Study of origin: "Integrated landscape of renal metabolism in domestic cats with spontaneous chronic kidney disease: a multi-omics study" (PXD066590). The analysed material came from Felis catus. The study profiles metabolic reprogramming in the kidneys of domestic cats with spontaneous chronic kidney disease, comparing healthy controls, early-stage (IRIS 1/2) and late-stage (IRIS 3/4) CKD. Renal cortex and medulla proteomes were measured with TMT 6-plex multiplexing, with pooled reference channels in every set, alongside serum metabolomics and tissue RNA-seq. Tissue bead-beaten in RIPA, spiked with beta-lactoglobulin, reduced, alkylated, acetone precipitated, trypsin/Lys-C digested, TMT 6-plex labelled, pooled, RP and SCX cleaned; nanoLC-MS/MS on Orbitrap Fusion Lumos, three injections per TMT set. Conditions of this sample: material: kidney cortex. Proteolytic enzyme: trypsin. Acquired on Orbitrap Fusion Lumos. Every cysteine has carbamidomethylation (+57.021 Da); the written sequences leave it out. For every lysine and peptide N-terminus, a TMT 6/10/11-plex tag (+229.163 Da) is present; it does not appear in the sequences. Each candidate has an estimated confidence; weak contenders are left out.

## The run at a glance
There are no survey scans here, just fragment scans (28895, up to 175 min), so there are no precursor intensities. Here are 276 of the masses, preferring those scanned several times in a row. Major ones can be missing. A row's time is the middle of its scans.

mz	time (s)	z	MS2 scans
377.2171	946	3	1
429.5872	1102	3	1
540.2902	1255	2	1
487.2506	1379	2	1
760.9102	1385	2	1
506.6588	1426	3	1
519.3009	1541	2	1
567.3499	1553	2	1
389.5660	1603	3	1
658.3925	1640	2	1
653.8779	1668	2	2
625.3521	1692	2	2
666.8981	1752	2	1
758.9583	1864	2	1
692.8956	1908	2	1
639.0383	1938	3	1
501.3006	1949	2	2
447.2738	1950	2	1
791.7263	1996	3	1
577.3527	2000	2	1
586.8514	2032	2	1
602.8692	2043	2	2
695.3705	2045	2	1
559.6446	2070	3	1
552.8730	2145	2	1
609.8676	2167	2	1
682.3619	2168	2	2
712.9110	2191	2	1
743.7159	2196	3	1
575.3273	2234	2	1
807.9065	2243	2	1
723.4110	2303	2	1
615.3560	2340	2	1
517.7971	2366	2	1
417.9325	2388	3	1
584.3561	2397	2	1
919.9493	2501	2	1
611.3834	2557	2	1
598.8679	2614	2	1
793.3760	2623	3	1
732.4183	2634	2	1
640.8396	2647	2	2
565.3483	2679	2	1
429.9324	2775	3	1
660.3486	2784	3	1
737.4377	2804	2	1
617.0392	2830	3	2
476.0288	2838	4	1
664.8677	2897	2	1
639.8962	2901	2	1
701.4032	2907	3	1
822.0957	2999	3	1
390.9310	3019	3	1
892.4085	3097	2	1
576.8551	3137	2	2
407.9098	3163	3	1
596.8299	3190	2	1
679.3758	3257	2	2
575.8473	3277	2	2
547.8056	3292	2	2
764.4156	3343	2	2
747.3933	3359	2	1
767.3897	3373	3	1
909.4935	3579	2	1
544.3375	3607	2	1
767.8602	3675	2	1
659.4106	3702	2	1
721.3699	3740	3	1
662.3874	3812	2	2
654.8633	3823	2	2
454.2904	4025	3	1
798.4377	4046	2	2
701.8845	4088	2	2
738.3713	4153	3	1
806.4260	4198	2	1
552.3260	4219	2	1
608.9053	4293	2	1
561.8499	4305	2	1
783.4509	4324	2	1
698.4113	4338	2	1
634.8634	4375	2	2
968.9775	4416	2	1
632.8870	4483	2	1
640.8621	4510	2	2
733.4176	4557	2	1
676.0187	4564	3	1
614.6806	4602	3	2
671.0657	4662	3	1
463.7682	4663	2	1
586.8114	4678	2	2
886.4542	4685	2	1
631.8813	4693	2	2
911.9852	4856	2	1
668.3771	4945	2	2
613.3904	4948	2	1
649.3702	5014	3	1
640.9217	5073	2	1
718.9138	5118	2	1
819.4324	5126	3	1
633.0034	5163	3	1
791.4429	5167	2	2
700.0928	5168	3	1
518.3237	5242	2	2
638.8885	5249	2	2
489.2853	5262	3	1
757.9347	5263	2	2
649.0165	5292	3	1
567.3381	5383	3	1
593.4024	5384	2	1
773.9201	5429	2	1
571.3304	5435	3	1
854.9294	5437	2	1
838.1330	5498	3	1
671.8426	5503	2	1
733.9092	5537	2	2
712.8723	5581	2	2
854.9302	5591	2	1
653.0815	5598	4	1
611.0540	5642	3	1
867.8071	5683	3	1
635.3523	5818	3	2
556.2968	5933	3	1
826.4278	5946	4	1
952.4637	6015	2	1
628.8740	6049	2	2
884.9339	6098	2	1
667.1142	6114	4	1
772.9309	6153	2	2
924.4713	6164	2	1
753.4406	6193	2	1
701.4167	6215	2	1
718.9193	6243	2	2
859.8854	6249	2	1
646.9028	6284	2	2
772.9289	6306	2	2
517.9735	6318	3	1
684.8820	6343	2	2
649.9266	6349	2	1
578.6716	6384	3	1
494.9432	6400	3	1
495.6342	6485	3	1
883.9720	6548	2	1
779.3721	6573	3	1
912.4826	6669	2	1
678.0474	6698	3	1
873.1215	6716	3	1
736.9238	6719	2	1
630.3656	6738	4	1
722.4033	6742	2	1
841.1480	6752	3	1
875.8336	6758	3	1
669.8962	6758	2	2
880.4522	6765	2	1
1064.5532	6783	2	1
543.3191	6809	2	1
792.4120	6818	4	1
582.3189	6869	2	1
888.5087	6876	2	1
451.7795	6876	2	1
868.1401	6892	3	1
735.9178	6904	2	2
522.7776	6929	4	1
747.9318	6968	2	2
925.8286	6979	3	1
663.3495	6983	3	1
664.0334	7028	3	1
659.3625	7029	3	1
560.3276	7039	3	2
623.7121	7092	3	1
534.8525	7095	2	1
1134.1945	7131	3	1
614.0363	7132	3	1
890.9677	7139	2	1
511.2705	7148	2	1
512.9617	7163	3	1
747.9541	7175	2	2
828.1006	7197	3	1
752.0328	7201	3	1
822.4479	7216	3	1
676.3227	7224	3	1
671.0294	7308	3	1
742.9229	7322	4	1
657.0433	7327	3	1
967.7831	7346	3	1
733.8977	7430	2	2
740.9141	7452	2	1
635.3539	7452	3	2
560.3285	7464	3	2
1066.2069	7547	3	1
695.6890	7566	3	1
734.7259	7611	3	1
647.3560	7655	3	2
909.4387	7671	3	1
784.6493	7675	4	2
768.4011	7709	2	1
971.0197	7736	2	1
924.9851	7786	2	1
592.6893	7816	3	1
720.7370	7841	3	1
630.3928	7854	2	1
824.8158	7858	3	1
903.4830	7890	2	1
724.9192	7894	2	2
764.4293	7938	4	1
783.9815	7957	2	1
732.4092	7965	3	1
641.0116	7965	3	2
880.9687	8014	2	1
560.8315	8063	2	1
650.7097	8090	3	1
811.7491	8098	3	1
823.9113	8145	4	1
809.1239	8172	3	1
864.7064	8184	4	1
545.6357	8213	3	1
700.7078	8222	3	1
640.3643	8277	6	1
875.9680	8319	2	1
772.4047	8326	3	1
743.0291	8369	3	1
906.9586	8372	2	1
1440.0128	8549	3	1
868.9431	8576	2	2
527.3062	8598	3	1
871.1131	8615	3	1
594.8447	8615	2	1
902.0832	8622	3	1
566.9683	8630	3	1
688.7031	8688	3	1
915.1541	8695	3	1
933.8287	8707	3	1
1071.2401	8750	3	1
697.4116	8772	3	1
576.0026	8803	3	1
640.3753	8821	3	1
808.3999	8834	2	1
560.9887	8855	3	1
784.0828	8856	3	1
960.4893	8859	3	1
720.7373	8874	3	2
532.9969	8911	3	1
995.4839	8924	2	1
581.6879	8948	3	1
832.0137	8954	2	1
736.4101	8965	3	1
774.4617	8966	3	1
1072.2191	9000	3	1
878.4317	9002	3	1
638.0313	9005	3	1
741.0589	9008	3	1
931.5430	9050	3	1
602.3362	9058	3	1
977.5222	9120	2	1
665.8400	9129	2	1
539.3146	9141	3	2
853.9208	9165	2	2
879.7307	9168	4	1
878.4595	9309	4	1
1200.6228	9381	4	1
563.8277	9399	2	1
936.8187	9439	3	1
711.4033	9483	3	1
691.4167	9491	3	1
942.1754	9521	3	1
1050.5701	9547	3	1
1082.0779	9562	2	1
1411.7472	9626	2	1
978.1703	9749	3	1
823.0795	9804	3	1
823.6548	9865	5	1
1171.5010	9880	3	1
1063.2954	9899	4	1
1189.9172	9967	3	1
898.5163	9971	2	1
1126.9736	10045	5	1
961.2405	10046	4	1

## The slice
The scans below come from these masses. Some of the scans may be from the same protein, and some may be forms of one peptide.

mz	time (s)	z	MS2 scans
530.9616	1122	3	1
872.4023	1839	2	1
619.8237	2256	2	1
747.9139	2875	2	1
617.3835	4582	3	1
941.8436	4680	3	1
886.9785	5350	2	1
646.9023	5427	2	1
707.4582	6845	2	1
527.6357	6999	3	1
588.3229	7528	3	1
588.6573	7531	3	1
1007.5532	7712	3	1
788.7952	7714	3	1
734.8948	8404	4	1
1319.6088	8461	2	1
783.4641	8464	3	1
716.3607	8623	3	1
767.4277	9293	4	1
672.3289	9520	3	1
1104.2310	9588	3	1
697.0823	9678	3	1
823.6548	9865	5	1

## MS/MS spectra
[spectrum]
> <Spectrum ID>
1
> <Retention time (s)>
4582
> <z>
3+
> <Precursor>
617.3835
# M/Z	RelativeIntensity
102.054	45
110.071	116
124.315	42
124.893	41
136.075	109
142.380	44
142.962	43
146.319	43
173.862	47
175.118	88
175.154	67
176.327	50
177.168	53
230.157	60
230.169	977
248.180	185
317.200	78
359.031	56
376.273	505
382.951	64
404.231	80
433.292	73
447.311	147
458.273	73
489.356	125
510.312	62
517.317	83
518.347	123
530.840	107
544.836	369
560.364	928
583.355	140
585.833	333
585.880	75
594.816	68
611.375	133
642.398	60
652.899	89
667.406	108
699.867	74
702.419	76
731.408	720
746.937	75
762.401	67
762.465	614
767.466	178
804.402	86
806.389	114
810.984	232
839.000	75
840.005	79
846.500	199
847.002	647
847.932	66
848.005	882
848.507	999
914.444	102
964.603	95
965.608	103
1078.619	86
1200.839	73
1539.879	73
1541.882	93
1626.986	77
Annotation: y1+ = 376.273 | y2+ = 447.311 | y3+ = 518.347 | y5+ = 762.465 | y6++ = 560.364 | y8++ = 667.406 | y10++ = 767.466 | b1+ = 317.200 | b2+ = 404.231 | b3+ = 517.317 | b5+ = 731.408 | b6++ = 544.836 | b9++ = 702.419 | parent-H2O+++ = 611.375 | cleaved tag = 230.169
Assignment: SSLVDKPFAAK
Estimated confidence: confident, 99%
Not ruled out: none
Protein: LIM zinc-binding domain-containing protein (FHL2, A0ABI7W450)

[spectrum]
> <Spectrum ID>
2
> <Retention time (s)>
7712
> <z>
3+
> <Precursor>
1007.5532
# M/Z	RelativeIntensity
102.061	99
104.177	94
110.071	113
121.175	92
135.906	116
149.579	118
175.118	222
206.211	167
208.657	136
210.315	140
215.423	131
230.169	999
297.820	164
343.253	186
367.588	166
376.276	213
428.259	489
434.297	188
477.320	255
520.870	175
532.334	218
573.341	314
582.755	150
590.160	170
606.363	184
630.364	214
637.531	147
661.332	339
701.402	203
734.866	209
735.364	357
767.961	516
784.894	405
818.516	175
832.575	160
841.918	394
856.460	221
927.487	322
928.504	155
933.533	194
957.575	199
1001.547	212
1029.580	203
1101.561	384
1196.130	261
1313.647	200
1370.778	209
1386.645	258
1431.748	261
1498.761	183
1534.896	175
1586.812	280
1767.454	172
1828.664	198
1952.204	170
Annotation: y1+ = 376.276 | y2+ = 477.320 | y3+ = 606.363 | y5+ = 818.516 | y6+ = 933.533 | y9+ = 1534.896 | y9++ = 767.961 | b1+ = 343.253 | b3+ = 573.341 | b4+ = 630.364 | b6+ = 856.460 | b7+ = 927.487 | b12+ = 1386.645 | b17++ = 1101.561 | parent-NH3+++ = 1001.547 | cleaved tag = 230.169 | b7+ iso1 = 928.504
Assignment: LTEGPEAGGSEEVPFKDIVETK at M+1
Estimated confidence: confident, 99%
Not ruled out: none
Protein: non-specific serine/threonine protein kinase (SLK, A0ABI7VZE5)

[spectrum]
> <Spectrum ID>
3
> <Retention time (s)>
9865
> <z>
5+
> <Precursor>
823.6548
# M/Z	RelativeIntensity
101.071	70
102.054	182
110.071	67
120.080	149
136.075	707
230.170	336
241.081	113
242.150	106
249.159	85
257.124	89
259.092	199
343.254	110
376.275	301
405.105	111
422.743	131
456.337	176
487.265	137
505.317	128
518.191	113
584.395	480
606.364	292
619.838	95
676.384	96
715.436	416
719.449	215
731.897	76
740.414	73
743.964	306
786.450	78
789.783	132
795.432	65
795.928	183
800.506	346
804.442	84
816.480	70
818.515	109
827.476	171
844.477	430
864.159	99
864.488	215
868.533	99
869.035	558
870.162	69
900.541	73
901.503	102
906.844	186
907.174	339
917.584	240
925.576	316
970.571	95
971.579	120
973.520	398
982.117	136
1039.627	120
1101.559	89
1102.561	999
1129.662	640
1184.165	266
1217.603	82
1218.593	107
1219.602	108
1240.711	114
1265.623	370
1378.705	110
Annotation: y1+ = 376.275 | y2+ = 505.317 | y3+ = 606.364 | y4+ = 719.449 | y5+ = 818.515 | y6+ = 917.584 | y8+ = 1129.662 | y9++ = 743.964 | y10++ = 800.506 | y11++ = 869.035 | y12++ = 925.576 | y13++ = 982.117 | y14++ = 1039.627 | y16++ = 1184.165 | y16+++ = 789.783 | y17++ = 1240.711 | y17+++ = 827.476 | y18+++ = 870.162 | b1+ = 343.254 | b2+ = 456.337 | b3+ = 584.395 | b4+ = 715.436 | b5+ = 844.477 | b6+ = 973.520 | b7+ = 1102.561 | b8+ = 1265.623 | b9+ = 1378.705 | a5+ = 816.480 | int. EE-H2O = 241.081 | int. LQ = 242.150 | int. QQ = 257.124 | int. EE = 259.092 | int. CED = 405.105 | int. QMEE = 518.191 | immonium Q = 101.071 | immonium E = 102.054 | immonium H = 110.071 | immonium Y = 136.075 | cleaved tag = 230.170
Assignment: ILQMEEEYIQQLCEDIIHLKPDVVITEK
Estimated confidence: confident, 99%
Not ruled out: none
Protein: T-complex protein 1 subunit gamma (CCT3, A0ABI7XF76)

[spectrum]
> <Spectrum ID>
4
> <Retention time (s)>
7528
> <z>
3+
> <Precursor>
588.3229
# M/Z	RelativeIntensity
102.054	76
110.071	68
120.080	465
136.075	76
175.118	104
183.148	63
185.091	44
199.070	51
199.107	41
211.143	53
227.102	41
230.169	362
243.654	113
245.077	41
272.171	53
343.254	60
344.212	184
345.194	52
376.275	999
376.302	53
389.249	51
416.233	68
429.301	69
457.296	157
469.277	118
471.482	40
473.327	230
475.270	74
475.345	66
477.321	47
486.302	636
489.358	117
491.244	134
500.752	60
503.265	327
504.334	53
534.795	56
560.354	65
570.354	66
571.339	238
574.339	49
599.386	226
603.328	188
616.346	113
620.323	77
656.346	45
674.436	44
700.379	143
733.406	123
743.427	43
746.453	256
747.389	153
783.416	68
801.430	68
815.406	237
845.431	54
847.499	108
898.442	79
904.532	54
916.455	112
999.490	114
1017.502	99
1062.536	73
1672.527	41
Annotation: y1+ = 175.118 | y3+ = 389.249 | y4+ = 486.302 | y4++ = 243.654 | y5+ = 599.386 | y6+ = 746.453 | y7+ = 847.499 | b1+ = 344.212 | b2+ = 457.296 | b3+ = 571.339 | b4+ = 700.379 | b5+ = 815.406 | b6+ = 916.455 | b7+ = 1017.502 | y4-NH3+ = 469.277 | b6-H2O+ = 898.442 | b7-H2O+ = 999.490 | a2+ = 429.301 | int. LP-CO = 183.148 | int. LP = 211.143 | int. ED = 245.077 | immonium E = 102.054 | immonium F = 120.080 | cleaved tag = 230.169
Assignment: NLNEDTTFLPLTR
Estimated confidence: confident, 99%
Not ruled out: none
Protein: Thimet oligopeptidase (THOP1, A0ABI7YAK7)

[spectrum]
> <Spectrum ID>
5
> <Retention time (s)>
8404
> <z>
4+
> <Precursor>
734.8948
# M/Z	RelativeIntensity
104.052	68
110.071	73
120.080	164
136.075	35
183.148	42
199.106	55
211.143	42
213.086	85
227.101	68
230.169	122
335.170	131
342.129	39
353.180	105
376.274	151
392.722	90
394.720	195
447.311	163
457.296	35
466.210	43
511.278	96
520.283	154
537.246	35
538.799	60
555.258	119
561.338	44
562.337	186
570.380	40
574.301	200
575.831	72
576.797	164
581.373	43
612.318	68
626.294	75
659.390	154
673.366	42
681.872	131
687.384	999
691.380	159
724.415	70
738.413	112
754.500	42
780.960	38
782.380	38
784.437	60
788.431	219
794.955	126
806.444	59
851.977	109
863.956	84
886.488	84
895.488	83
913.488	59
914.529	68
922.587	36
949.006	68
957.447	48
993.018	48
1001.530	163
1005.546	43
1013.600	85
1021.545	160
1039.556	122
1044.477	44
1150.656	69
Annotation: y1+ = 376.274 | y2+ = 447.311 | y3+ = 562.337 | y4+ = 691.380 | y5+ = 788.431 | y5++ = 394.720 | b2+ = 457.296 | b3+ = 570.380 | b5+ = 754.500 | b6+ = 914.529 | b7+ = 1013.600 | b8+ = 1150.656 | b8++ = 575.831 | b10++ = 681.872 | b11++ = 738.413 | b12++ = 794.955 | b13++ = 851.977 | b14++ = 895.488 | b16++ = 1001.530 | y4-H2O+ = 673.366 | b14-H2O++ = 886.488 | b16-NH3++ = 993.018 | int. PE-CO = 199.106 | int. PD = 213.086 | int. PE = 227.101 | int. PED = 342.129 | immonium H = 110.071 | immonium F = 120.080 | cleaved tag = 230.169
Assignment: QVLALCVHPDLLNSPDFPEDAK
Estimated confidence: confident, 99%
Not ruled out: none
Protein: alanine transaminase (GPT, A0ABI7VSH9)

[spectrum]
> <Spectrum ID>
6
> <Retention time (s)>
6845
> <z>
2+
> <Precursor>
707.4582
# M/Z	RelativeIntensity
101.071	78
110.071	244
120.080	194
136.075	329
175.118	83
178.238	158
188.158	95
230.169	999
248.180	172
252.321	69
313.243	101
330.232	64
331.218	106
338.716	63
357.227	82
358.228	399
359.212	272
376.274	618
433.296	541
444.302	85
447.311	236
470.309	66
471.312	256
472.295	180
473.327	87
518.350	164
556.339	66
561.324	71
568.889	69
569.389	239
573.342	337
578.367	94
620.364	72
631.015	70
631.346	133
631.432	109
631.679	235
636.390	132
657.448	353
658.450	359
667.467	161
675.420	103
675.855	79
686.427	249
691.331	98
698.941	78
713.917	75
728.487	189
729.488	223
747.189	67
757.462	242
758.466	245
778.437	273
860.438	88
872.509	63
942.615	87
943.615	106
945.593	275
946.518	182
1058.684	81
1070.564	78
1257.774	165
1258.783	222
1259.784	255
Annotation: y1+ = 376.274 | y2+ = 447.311 | y4+ = 657.448 | y5+ = 728.487 | y7+ = 942.615 | b1+ = 359.212 | b2+ = 472.295 | b3+ = 573.342 | b4+ = 686.427 | b5+ = 757.462 | a1+ = 331.218 | a2+ = 444.302 | parent-NH3++ = 698.941 | cleaved tag = 230.169
Assignment: EITIAPLAK
Estimated confidence: confident, 99%
Not ruled out: none
Protein: DENN domain containing 10 (DENND10, A0ABI7WSL8)

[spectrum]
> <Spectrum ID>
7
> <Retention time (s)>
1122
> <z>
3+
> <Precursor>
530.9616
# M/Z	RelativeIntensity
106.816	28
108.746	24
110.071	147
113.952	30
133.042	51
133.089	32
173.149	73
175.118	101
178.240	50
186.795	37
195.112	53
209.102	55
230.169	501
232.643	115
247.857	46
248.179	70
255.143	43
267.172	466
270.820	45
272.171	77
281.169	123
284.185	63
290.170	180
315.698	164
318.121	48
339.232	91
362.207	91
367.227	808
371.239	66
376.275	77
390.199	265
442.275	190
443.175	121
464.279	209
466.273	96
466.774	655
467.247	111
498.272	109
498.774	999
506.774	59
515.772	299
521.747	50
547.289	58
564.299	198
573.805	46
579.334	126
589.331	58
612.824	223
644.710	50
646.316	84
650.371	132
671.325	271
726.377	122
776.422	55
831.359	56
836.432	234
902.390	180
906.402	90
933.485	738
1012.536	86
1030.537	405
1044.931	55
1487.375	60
Annotation: y1+ = 175.118 | y2+ = 272.171 | y3+ = 371.239 | y4+ = 442.275 | y5+ = 579.334 | y5++ = 290.170 | y6+ = 650.371 | y8+ = 836.432 | y9+ = 933.485 | y9++ = 467.247 | y10+ = 1030.537 | y10++ = 515.772 | y11++ = 564.299 | y12++ = 612.824 | b1+ = 367.227 | b2+ = 464.279 | b2++ = 232.643 | b3++ = 281.169 | b8+ = 1012.536 | b8++ = 506.774 | y2-NH3+ = 255.143 | a1+ = 339.232 | int. PP = 195.112 | int. AH = 209.102 | immonium H = 110.071 | cleaved tag = 230.169
Assignment: HPPPPGEAHAVPR
Estimated confidence: confident, 99%
Not ruled out: none
Protein: Reverse transcriptase domain-containing protein (A0ABI7WDX7)

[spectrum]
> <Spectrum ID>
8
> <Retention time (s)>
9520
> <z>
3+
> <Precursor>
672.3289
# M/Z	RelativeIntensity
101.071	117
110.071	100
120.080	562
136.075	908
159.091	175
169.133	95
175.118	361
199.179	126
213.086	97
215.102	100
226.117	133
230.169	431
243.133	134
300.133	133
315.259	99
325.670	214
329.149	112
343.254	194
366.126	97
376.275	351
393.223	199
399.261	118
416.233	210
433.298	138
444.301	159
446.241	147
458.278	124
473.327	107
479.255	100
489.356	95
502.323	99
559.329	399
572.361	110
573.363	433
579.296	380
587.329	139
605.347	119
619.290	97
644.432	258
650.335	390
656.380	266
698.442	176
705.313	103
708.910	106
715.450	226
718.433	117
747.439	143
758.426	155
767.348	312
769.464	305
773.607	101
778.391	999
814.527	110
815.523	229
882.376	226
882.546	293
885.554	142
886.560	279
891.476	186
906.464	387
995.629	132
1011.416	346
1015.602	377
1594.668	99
Annotation: y1+ = 175.118 | y3+ = 393.223 | y6+ = 767.348 | y7+ = 882.376 | y8+ = 1011.416 | y10++ = 619.290 | b2+ = 416.233 | b3+ = 579.296 | b4+ = 650.335 | b5+ = 778.391 | b6+ = 891.476 | immonium Q = 101.071 | immonium F = 120.080 | immonium Y = 136.075 | cleaved tag = 230.169
Assignment: ADYAQLLEDMQN[Deamidated]AFR
Estimated confidence: fairly confident, 90%
Not ruled out: ADYAQLLEDMQ[Deamidated]NAFR (doubtful, 10%)
The peaks do not settle the modification site.
Protein: V-type proton ATPase catalytic subunit A (ATP6V1A, A0ABI7XGE4)

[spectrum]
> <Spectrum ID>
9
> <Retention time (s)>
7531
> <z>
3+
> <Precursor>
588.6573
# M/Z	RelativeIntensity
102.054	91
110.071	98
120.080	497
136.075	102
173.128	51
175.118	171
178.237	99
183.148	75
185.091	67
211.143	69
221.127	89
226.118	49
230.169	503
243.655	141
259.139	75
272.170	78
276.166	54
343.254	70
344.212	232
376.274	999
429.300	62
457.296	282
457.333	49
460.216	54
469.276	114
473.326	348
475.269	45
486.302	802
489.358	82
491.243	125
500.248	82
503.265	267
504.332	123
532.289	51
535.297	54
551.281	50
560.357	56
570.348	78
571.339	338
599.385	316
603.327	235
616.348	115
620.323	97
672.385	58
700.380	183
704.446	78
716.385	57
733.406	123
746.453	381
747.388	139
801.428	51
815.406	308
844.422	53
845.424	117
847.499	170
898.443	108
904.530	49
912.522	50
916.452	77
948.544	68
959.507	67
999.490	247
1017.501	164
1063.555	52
Annotation: y1+ = 175.118 | y2+ = 276.166 | y4+ = 486.302 | y4++ = 243.655 | y5+ = 599.385 | y6+ = 746.453 | y7+ = 847.499 | y8+ = 948.544 | y9++ = 532.289 | b1+ = 344.212 | b2+ = 457.296 | b3+ = 571.339 | b4+ = 700.380 | b5+ = 815.406 | b6+ = 916.452 | b7+ = 1017.501 | y2-NH3+ = 259.139 | y4-NH3+ = 469.276 | b6-H2O+ = 898.443 | b7-H2O+ = 999.490 | a2+ = 429.300 | a4+ = 672.385 | int. LP-CO = 183.148 | int. LP = 211.143 | immonium E = 102.054 | immonium F = 120.080 | cleaved tag = 230.169
Assignment: NLNEDTTFLPLTR at M+1
Estimated confidence: confident, 99%
Not ruled out: none
Protein: Thimet oligopeptidase (THOP1, A0ABI7YAK7)

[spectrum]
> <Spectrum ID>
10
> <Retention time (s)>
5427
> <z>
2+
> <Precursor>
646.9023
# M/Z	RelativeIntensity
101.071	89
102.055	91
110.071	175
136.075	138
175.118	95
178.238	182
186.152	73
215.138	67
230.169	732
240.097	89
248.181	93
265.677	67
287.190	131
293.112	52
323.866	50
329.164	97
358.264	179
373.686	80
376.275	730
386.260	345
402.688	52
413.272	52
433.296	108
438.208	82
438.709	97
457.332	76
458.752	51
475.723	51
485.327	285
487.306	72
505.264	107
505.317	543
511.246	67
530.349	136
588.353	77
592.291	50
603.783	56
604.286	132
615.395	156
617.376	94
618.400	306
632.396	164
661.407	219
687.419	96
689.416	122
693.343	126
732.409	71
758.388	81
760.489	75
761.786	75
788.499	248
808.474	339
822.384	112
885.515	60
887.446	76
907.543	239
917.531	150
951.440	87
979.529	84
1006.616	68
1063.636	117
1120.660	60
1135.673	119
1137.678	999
Annotation: y1+ = 376.275 | y2+ = 505.317 | y4+ = 661.407 | y5+ = 808.474 | y6+ = 907.543 | y7+ = 1006.616 | b1+ = 287.190 | b2+ = 386.260 | b3+ = 485.327 | b4+ = 632.396 | b5+ = 689.416 | b7+ = 917.531 | y2-H2O+ = 487.306 | a2+ = 358.264 | a3+ = 457.332 | immonium E = 102.055 | cleaved tag = 230.169
Assignment: GVVFGVEK
Estimated confidence: confident, 99%
Not ruled out: none
Protein: Proteasome subunit alpha type (PSMA3, A0A337SD26)

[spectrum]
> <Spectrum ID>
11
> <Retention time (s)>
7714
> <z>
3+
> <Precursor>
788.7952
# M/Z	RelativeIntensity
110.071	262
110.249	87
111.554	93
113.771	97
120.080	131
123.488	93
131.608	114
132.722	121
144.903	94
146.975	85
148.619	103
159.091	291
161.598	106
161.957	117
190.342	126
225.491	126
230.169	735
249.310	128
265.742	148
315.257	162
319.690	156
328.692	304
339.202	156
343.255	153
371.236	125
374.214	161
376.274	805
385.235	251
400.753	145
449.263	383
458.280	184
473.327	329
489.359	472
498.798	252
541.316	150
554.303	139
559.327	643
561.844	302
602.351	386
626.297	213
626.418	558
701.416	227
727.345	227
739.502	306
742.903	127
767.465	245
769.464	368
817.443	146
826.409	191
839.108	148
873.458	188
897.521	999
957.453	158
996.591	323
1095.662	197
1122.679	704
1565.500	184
Annotation: y1+ = 376.274 | y2+ = 489.359 | y3+ = 626.418 | y4+ = 739.502 | y8+ = 1122.679 | y8++ = 561.844 | b2+ = 458.280 | b3+ = 559.327 | b5+ = 769.464 | b6+ = 897.521 | b7+ = 996.591 | b8+ = 1095.662 | b3-H2O+ = 541.316 | parent-CH4SO+++ = 767.465 | int. PLQ = 339.202 | immonium H = 110.071 | cleaved tag = 230.169
Assignment: DITPLQVVM[Oxidation]PNTALHLK
Estimated confidence: confident, 98%
Not ruled out: none
Protein: Major vault protein (MVP, A0ABI7ZBV4)

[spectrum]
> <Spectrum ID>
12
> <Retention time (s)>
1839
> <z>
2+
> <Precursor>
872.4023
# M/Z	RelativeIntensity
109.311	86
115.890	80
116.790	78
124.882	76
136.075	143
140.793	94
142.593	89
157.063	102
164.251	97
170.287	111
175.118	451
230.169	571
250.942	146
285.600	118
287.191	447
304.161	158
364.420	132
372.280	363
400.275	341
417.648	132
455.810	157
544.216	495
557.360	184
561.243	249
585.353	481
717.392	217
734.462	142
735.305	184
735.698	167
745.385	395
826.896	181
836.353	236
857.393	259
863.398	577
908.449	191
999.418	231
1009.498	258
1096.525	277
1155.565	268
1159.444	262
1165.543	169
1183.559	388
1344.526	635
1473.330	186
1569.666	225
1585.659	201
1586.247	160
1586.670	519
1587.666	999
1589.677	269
Annotation: y1+ = 175.118 | y2+ = 304.161 | y4+ = 561.243 | y6+ = 735.305 | y7+ = 836.353 | y8+ = 999.418 | y9+ = 1159.444 | y11+ = 1344.526 | b1+ = 287.191 | b2+ = 400.275 | b4+ = 585.353 | b5+ = 745.385 | b6+ = 908.449 | b7+ = 1009.498 | b8+ = 1096.525 | b9+ = 1183.559 | y4-NH3+ = 544.216 | b9-H2O+ = 1165.543 | a2+ = 372.280 | a4+ = 557.360 | a5+ = 717.392 | a9+ = 1155.565 | parent-H2O++ = 863.398 | immonium Y = 136.075 | cleaved tag = 230.169
Assignment: GIGQCYTSSPCER
Estimated confidence: confident, 99%
Not ruled out: none
Protein: Heparan sulfate proteoglycan 2 (HSPG2, A0ABI8AJ26)

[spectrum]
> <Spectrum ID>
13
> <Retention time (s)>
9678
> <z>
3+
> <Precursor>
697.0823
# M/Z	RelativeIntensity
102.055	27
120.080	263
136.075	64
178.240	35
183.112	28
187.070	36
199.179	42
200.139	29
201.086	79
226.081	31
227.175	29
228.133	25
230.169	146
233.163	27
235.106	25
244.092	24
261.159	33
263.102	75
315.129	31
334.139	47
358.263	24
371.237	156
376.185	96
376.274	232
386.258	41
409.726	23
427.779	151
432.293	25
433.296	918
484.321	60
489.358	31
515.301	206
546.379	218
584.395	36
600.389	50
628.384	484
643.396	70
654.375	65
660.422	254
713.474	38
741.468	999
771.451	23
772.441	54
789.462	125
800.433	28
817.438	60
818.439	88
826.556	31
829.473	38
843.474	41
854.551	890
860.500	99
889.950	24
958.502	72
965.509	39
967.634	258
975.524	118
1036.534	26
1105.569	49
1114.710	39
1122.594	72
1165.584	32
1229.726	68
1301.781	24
Annotation: y1+ = 376.274 | y2+ = 433.296 | y3+ = 546.379 | y4+ = 660.422 | y5+ = 789.462 | y6+ = 860.500 | y7+ = 975.524 | y8+ = 1122.594 | b2+ = 386.258 | b3+ = 515.301 | b4+ = 628.384 | b5+ = 741.468 | b6+ = 854.551 | b7+ = 967.634 | b8+ = 1114.710 | b9+ = 1229.726 | y4-NH3+ = 643.396 | y5-H2O+ = 771.451 | y5-NH3+ = 772.441 | y6-NH3+ = 843.474 | y7-NH3+ = 958.502 | y8-NH3+ = 1105.569 | a2+ = 358.263 | a4+ = 600.389 | a5+ = 713.474 | a6+ = 826.556 | int. DA = 187.070 | int. IL-CO = 199.179 | int. NL-CO = 200.139 | int. AE = 201.086 | int. EN-H2O = 226.081 | int. IL = 227.175 | int. NL = 228.133 | int. LF-CO = 233.163 | int. FD-CO = 235.106 | int. EN = 244.092 | int. LF = 261.159 | int. FD = 263.102 | int. AEN = 315.129 | int. FDA = 334.139 | int. LFD = 376.185 | immonium E = 102.055 | immonium F = 120.080 | cleaved tag = 230.169
Assignment: GVEILLLFDAENLGK
Estimated confidence: confident, 99%
Not ruled out: none
Protein: Long-chain-fatty-acid--CoA ligase (ACSL5, A0ABI7W132)

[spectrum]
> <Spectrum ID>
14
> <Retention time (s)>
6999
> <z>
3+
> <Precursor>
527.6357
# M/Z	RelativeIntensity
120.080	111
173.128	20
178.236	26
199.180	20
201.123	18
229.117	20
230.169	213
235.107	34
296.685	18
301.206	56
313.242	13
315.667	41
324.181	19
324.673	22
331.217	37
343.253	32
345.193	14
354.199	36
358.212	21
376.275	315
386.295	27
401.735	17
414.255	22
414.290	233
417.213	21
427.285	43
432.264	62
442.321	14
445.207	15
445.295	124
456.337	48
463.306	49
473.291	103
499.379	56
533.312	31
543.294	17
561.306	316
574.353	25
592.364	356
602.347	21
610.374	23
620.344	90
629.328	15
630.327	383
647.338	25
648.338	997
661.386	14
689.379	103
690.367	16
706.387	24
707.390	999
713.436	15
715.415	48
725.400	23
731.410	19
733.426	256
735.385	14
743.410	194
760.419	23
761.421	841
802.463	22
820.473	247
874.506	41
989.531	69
Annotation: none
Assignment: no peptide assigned

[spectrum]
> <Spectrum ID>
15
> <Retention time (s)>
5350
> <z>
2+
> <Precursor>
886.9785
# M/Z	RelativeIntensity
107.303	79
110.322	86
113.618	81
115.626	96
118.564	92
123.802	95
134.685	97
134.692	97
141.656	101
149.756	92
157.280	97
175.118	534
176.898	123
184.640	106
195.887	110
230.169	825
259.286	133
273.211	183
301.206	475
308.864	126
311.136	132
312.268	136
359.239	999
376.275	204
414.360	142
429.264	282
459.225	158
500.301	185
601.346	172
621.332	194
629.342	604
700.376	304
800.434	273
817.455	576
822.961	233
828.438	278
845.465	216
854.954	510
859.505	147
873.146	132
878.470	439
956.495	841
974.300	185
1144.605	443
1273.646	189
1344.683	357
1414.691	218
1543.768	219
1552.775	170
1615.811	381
Annotation: y1+ = 175.118 | y3+ = 359.239 | y5+ = 621.332 | y7+ = 817.455 | y10+ = 1144.605 | y11+ = 1273.646 | y12+ = 1344.683 | b1+ = 301.206 | b2+ = 429.264 | b3+ = 500.301 | b4+ = 629.342 | b5+ = 700.376 | b6+ = 828.438 | b7+ = 956.495 | y7-NH3+ = 800.434 | a1+ = 273.211 | a4+ = 601.346 | int. PVFD = 459.225 | cleaved tag = 230.169
Assignment: AQAEAQQPVFDALR
Estimated confidence: confident, 99%
Not ruled out: none
Protein: Plectin (PYGM, A0ABI7VTX6)

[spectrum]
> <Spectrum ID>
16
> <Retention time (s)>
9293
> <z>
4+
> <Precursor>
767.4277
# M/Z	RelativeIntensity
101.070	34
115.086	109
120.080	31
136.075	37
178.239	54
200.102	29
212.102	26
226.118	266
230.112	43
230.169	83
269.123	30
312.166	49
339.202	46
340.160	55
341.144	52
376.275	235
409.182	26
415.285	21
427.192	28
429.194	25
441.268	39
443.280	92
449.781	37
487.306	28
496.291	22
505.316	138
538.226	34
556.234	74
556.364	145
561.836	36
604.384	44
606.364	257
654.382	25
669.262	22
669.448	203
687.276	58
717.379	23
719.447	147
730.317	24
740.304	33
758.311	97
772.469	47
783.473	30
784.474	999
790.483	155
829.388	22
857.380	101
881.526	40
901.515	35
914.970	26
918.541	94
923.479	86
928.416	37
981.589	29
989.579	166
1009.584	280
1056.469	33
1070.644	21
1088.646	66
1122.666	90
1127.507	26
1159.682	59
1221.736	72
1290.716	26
Annotation: y1+ = 376.275 | y2+ = 505.316 | y3+ = 606.364 | y4+ = 719.447 | y5+ = 790.483 | y6+ = 918.541 | y7+ = 989.579 | y8+ = 1088.646 | y9+ = 1159.682 | y10+ = 1290.716 | y17++ = 923.479 | b2+ = 443.280 | b3+ = 556.364 | b4+ = 669.448 | b5+ = 784.474 | b6+ = 881.526 | b7+ = 1009.584 | b8+ = 1122.666 | b9+ = 1221.736 | y2-H2O+ = 487.306 | y5-H2O+ = 772.469 | y6-NH3+ = 901.515 | y8-H2O+ = 1070.644 | y17-NH3++ = 914.970 | a2+ = 415.285 | a7+ = 981.589 | int. AQ = 200.102 | int. PGG = 212.102 | int. PQ = 226.118 | int. PGGG = 269.123 | int. PQL = 339.202 | int. PGGGA = 340.160 | int. DPQ = 341.144 | int. PGGGAS = 427.192 | int. VLLD = 441.268 | immonium Q = 101.070 | cleaved tag = 230.169
Assignment: NVLLDPQLVPGGGASEMAVAQALTEK
Estimated confidence: confident, 99%
Not ruled out: none
Protein: T-complex protein 1 subunit gamma (CCT3, A0ABI7XF76)

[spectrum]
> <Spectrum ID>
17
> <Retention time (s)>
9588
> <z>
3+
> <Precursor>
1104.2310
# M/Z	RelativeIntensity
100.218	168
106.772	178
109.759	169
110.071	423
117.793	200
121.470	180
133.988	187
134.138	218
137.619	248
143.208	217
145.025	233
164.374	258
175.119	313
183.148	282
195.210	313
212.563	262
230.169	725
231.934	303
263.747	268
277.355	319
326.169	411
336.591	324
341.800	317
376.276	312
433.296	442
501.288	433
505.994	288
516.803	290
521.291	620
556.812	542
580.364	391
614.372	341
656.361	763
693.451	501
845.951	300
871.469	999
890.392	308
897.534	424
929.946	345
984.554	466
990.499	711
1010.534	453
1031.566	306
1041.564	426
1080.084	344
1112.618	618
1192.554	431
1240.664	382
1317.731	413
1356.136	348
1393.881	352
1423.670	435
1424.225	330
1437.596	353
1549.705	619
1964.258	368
Annotation: y1+ = 175.119 | y10+ = 990.499 | y12+ = 1192.554 | y15+ = 1549.705 | b3+ = 501.288 | b4+ = 614.372 | b7+ = 871.469 | b8+ = 984.554 | b9+ = 1041.564 | b10+ = 1112.618 | b11+ = 1240.664 | b18++ = 1010.534 | immonium H = 110.071 | cleaved tag = 230.169
Assignment: AAELGAELGAQAISHLEEVSDEGIAAMATAR
Estimated confidence: fairly confident, 90%
Not ruled out: none
Protein: Probable imidazolonepropionase (AMDHD1, A0ABI7XUB9)

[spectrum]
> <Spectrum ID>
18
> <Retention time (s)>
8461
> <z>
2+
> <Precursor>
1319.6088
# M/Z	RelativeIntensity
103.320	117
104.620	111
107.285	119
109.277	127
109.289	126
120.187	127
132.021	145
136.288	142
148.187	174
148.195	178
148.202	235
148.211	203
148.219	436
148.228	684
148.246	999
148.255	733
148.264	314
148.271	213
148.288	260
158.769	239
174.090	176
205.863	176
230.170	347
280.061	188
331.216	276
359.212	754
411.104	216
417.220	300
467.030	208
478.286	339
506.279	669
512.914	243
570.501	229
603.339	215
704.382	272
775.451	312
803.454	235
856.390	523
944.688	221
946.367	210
Annotation: y4+ = 417.220 | y7+ = 856.390 | b1+ = 359.212 | b2+ = 506.279 | b3+ = 603.339 | b4+ = 704.382 | b5+ = 803.454 | a1+ = 331.216 | a2+ = 478.286 | a5+ = 775.451 | cleaved tag = 230.170
Assignment: EFPTVLGNTMCTSDFYEGQGR
Estimated confidence: fairly confident, 90%
Not ruled out: none
Protein: Uridine phosphorylase 1 (UPP1, A0ABI7XSI2)

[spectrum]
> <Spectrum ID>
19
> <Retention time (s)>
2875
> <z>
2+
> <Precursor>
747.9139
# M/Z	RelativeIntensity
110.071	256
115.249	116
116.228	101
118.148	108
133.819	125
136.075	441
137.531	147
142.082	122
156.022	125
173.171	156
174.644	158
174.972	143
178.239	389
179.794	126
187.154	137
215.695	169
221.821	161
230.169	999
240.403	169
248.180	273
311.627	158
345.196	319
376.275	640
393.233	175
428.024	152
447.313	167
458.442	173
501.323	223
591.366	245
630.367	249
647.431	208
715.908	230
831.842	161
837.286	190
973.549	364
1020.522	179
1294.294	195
Annotation: y1+ = 376.275 | y2+ = 447.313 | y4+ = 647.431 | y7+ = 973.549 | b1+ = 393.233 | immonium Y = 136.075 | cleaved tag = 230.169
Assignment: YEPNDSLAK
Estimated confidence: confident, 99%
Not ruled out: none
Protein: 1-phosphatidylinositol 4,5-bisphosphate phosphodiesterase (PLCB1, A0ABI7X739)

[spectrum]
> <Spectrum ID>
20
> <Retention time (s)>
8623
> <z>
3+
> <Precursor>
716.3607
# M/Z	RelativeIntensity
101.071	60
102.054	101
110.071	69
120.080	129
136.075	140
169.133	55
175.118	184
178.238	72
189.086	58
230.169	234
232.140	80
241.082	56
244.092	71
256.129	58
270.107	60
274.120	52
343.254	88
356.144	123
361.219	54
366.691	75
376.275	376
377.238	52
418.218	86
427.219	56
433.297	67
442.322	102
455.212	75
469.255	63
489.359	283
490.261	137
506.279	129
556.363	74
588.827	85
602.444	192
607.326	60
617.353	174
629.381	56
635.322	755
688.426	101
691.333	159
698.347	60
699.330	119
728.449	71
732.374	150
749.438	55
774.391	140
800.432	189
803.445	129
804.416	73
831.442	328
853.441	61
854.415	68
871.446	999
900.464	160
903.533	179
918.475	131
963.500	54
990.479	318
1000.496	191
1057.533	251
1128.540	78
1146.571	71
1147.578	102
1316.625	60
Annotation: y1+ = 175.118 | y3+ = 469.255 | y6+ = 774.391 | y7+ = 871.446 | y9+ = 1128.540 | y11+ = 1316.625 | b1+ = 377.238 | b2+ = 506.279 | b3+ = 635.322 | b4+ = 732.374 | b5+ = 831.442 | b6+ = 918.475 | b8+ = 1147.578 | y7-H2O+ = 853.441 | y7-NH3+ = 854.415 | y7-H2O++ = 427.219 | b6-H2O+ = 900.464 | a3+ = 607.326 | a5+ = 803.445 | int. ST = 189.086 | int. PGT = 256.129 | int. EEP = 356.144 | int. EEPV = 455.212 | immonium Q = 101.071 | immonium E = 102.054 | immonium F = 120.080 | cleaved tag = 230.169
Assignment: FEEPVSTQEPGTFFFR
Estimated confidence: confident, 99%
Not ruled out: none
Protein: Sema domain-containing protein (UBA7, A0ABI7ZKW7)

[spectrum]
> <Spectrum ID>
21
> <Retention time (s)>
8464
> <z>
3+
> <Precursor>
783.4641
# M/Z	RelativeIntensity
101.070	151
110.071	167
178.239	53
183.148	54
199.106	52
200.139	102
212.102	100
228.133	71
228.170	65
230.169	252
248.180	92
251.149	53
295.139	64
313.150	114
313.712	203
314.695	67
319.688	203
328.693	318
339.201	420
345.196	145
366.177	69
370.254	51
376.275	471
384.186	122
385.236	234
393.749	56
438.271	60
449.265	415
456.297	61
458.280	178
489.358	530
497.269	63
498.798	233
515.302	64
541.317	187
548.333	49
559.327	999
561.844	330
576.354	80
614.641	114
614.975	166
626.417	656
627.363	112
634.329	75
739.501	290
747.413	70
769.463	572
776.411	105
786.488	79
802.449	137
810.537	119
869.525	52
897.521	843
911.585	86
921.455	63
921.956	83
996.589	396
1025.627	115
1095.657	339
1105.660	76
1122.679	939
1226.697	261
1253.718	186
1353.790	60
Against scan 11, this peptide measures about 15.99 Da lighter. The peaks in common include that scan's b7+, b8+, y1+, y2+, y3+, y4+, y8+ and y8++.
Annotation: y1+ = 376.275 | y2+ = 489.358 | y3+ = 626.417 | y3++ = 313.712 | y4+ = 739.501 | y4++ = 370.254 | y5+ = 810.537 | y6+ = 911.585 | y6++ = 456.297 | y7+ = 1025.627 | y8+ = 1122.679 | y8++ = 561.844 | y9+ = 1253.718 | y9++ = 627.363 | b1+ = 345.196 | b2+ = 458.280 | b3+ = 559.327 | b5+ = 769.463 | b6+ = 897.521 | b7+ = 996.589 | b8+ = 1095.657 | b9+ = 1226.697 | y8-NH3+ = 1105.660 | b3-H2O+ = 541.317 | a6+ = 869.525 | int. TP = 199.106 | int. QV-CO = 200.139 | int. PN = 212.102 | int. QV = 228.133 | int. LH = 251.149 | int. PNT-H2O = 295.139 | int. PNT = 313.150 | int. PLQ = 339.201 | int. PNTA = 384.186 | int. PLQV = 438.271 | int. PNTAL = 497.269 | int. PNTALH = 634.329 | immonium Q = 101.070 | immonium H = 110.071 | cleaved tag = 230.169
Assignment: DITPLQVVMPNTALHLK
Estimated confidence: confident, 99%
Not ruled out: none
Protein: Major vault protein (MVP, A0ABI7ZBV4)

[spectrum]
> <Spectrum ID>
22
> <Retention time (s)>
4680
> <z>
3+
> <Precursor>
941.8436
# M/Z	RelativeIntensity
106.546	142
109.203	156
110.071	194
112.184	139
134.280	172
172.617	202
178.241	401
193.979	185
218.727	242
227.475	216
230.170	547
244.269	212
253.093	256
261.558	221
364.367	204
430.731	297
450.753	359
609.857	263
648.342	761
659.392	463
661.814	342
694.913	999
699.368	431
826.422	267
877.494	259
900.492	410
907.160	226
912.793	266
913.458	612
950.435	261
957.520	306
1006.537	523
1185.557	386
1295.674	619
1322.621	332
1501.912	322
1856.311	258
Annotation: y3+ = 699.368 | y7+ = 1185.557 | y8+ = 1322.621 | y8++ = 661.814 | b7++ = 609.857 | b8++ = 659.392 | b9++ = 694.913 | b12++ = 877.494 | b14++ = 1006.537 | immonium H = 110.071 | cleaved tag = 230.170
Assignment: KNLDSTTVAIHDEEIYCK
Estimated confidence: fairly confident, 90%
Not ruled out: none
Protein: Cysteine and glycine-rich protein 2 (CSRP2, A0ABI7WVF4)

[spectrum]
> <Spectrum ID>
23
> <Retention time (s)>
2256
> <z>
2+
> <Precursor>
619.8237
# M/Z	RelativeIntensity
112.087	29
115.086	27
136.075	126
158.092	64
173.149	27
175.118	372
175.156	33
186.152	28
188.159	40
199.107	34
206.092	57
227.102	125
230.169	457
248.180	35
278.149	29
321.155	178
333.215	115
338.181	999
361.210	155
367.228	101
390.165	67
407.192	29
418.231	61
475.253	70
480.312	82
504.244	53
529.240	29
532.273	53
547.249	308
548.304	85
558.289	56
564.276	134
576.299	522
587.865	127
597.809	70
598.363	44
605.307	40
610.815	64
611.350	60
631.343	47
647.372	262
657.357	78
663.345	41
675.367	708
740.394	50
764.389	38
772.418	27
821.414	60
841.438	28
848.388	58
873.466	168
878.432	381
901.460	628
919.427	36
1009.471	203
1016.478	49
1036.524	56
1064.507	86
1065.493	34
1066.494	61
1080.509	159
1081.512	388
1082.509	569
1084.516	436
Annotation: y1+ = 175.118 | y2+ = 338.181 | y4+ = 564.276 | y5+ = 663.345 | y6+ = 764.389 | y7+ = 821.414 | y8+ = 878.432 | b1+ = 361.210 | b2+ = 418.231 | b3+ = 475.253 | b4+ = 576.299 | b5+ = 675.367 | b6+ = 772.418 | b7+ = 901.460 | y1-NH3+ = 158.092 | y2-NH3+ = 321.155 | y4-NH3+ = 547.249 | b4-H2O+ = 558.289 | b5-H2O+ = 657.357 | a1+ = 333.215 | a4+ = 548.304 | a5+ = 647.372 | a7+ = 873.466 | parent-H2O++ = 610.815 | int. PE-CO = 199.107 | int. PE = 227.102 | int. PEY = 390.165 | immonium R-NH3 = 112.087 | immonium Y = 136.075 | cleaved tag = 230.169
Assignment: MGGTVPEYR
Estimated confidence: confident, 99%
Not ruled out: none
Protein: Glycine N-acyltransferase-like protein (GLYAT, A0ABI7YFY7)

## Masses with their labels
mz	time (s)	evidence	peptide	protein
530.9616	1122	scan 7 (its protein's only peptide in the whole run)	HPPPPGEAHAVPR	Reverse transcriptase domain-containing protein (A0ABI7WDX7) (rests on one peptide)
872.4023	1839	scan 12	GIGQCYTSSPCER	HSPG2
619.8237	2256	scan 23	MGGTVPEYR	GLYAT
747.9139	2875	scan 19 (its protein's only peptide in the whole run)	YEPNDSLAK	PLCB1 (rests on one peptide)
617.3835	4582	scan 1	SSLVDKPFAAK	FHL2
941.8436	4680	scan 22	KNLDSTTVAIHDEEIYCK	CSRP2
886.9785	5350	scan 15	AQAEAQQPVFDALR	PYGM
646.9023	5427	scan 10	GVVFGVEK	PSMA3
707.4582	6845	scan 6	EITIAPLAK	DENND10
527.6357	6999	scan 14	not assigned	-
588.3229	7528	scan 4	NLNEDTTFLPLTR	THOP1
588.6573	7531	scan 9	NLNEDTTFLPLTR at M+1	THOP1
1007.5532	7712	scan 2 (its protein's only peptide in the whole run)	LTEGPEAGGSEEVPFKDIVETK at M+1	SLK (rests on one peptide)
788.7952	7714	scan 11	DITPLQVVM[Oxidation]PNTALHLK	MVP
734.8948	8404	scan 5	QVLALCVHPDLLNSPDFPEDAK	GPT
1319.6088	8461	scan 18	EFPTVLGNTMCTSDFYEGQGR	UPP1
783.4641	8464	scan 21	DITPLQVVMPNTALHLK	MVP
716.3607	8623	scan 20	FEEPVSTQEPGTFFFR	UBA7
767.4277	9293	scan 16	NVLLDPQLVPGGGASEMAVAQALTEK	CCT3
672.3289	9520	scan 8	ADYAQLLEDMQN[Deamidated]AFR (site uncertain)	ATP6V1A
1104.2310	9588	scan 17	AAELGAELGAQAISHLEEVSDEGIAAMATAR	AMDHD1
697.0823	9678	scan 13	GVEILLLFDAENLGK	ACSL5
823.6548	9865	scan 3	ILQMEEEYIQQLCEDIIHLKPDVVITEK	CCT3

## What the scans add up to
- Scans 3 and 16: 2 peptides of T-complex protein 1 subunit gamma (CCT3, A0ABI7XF76). These scans cover residues 267-294 and 400-425 of its 545 residues.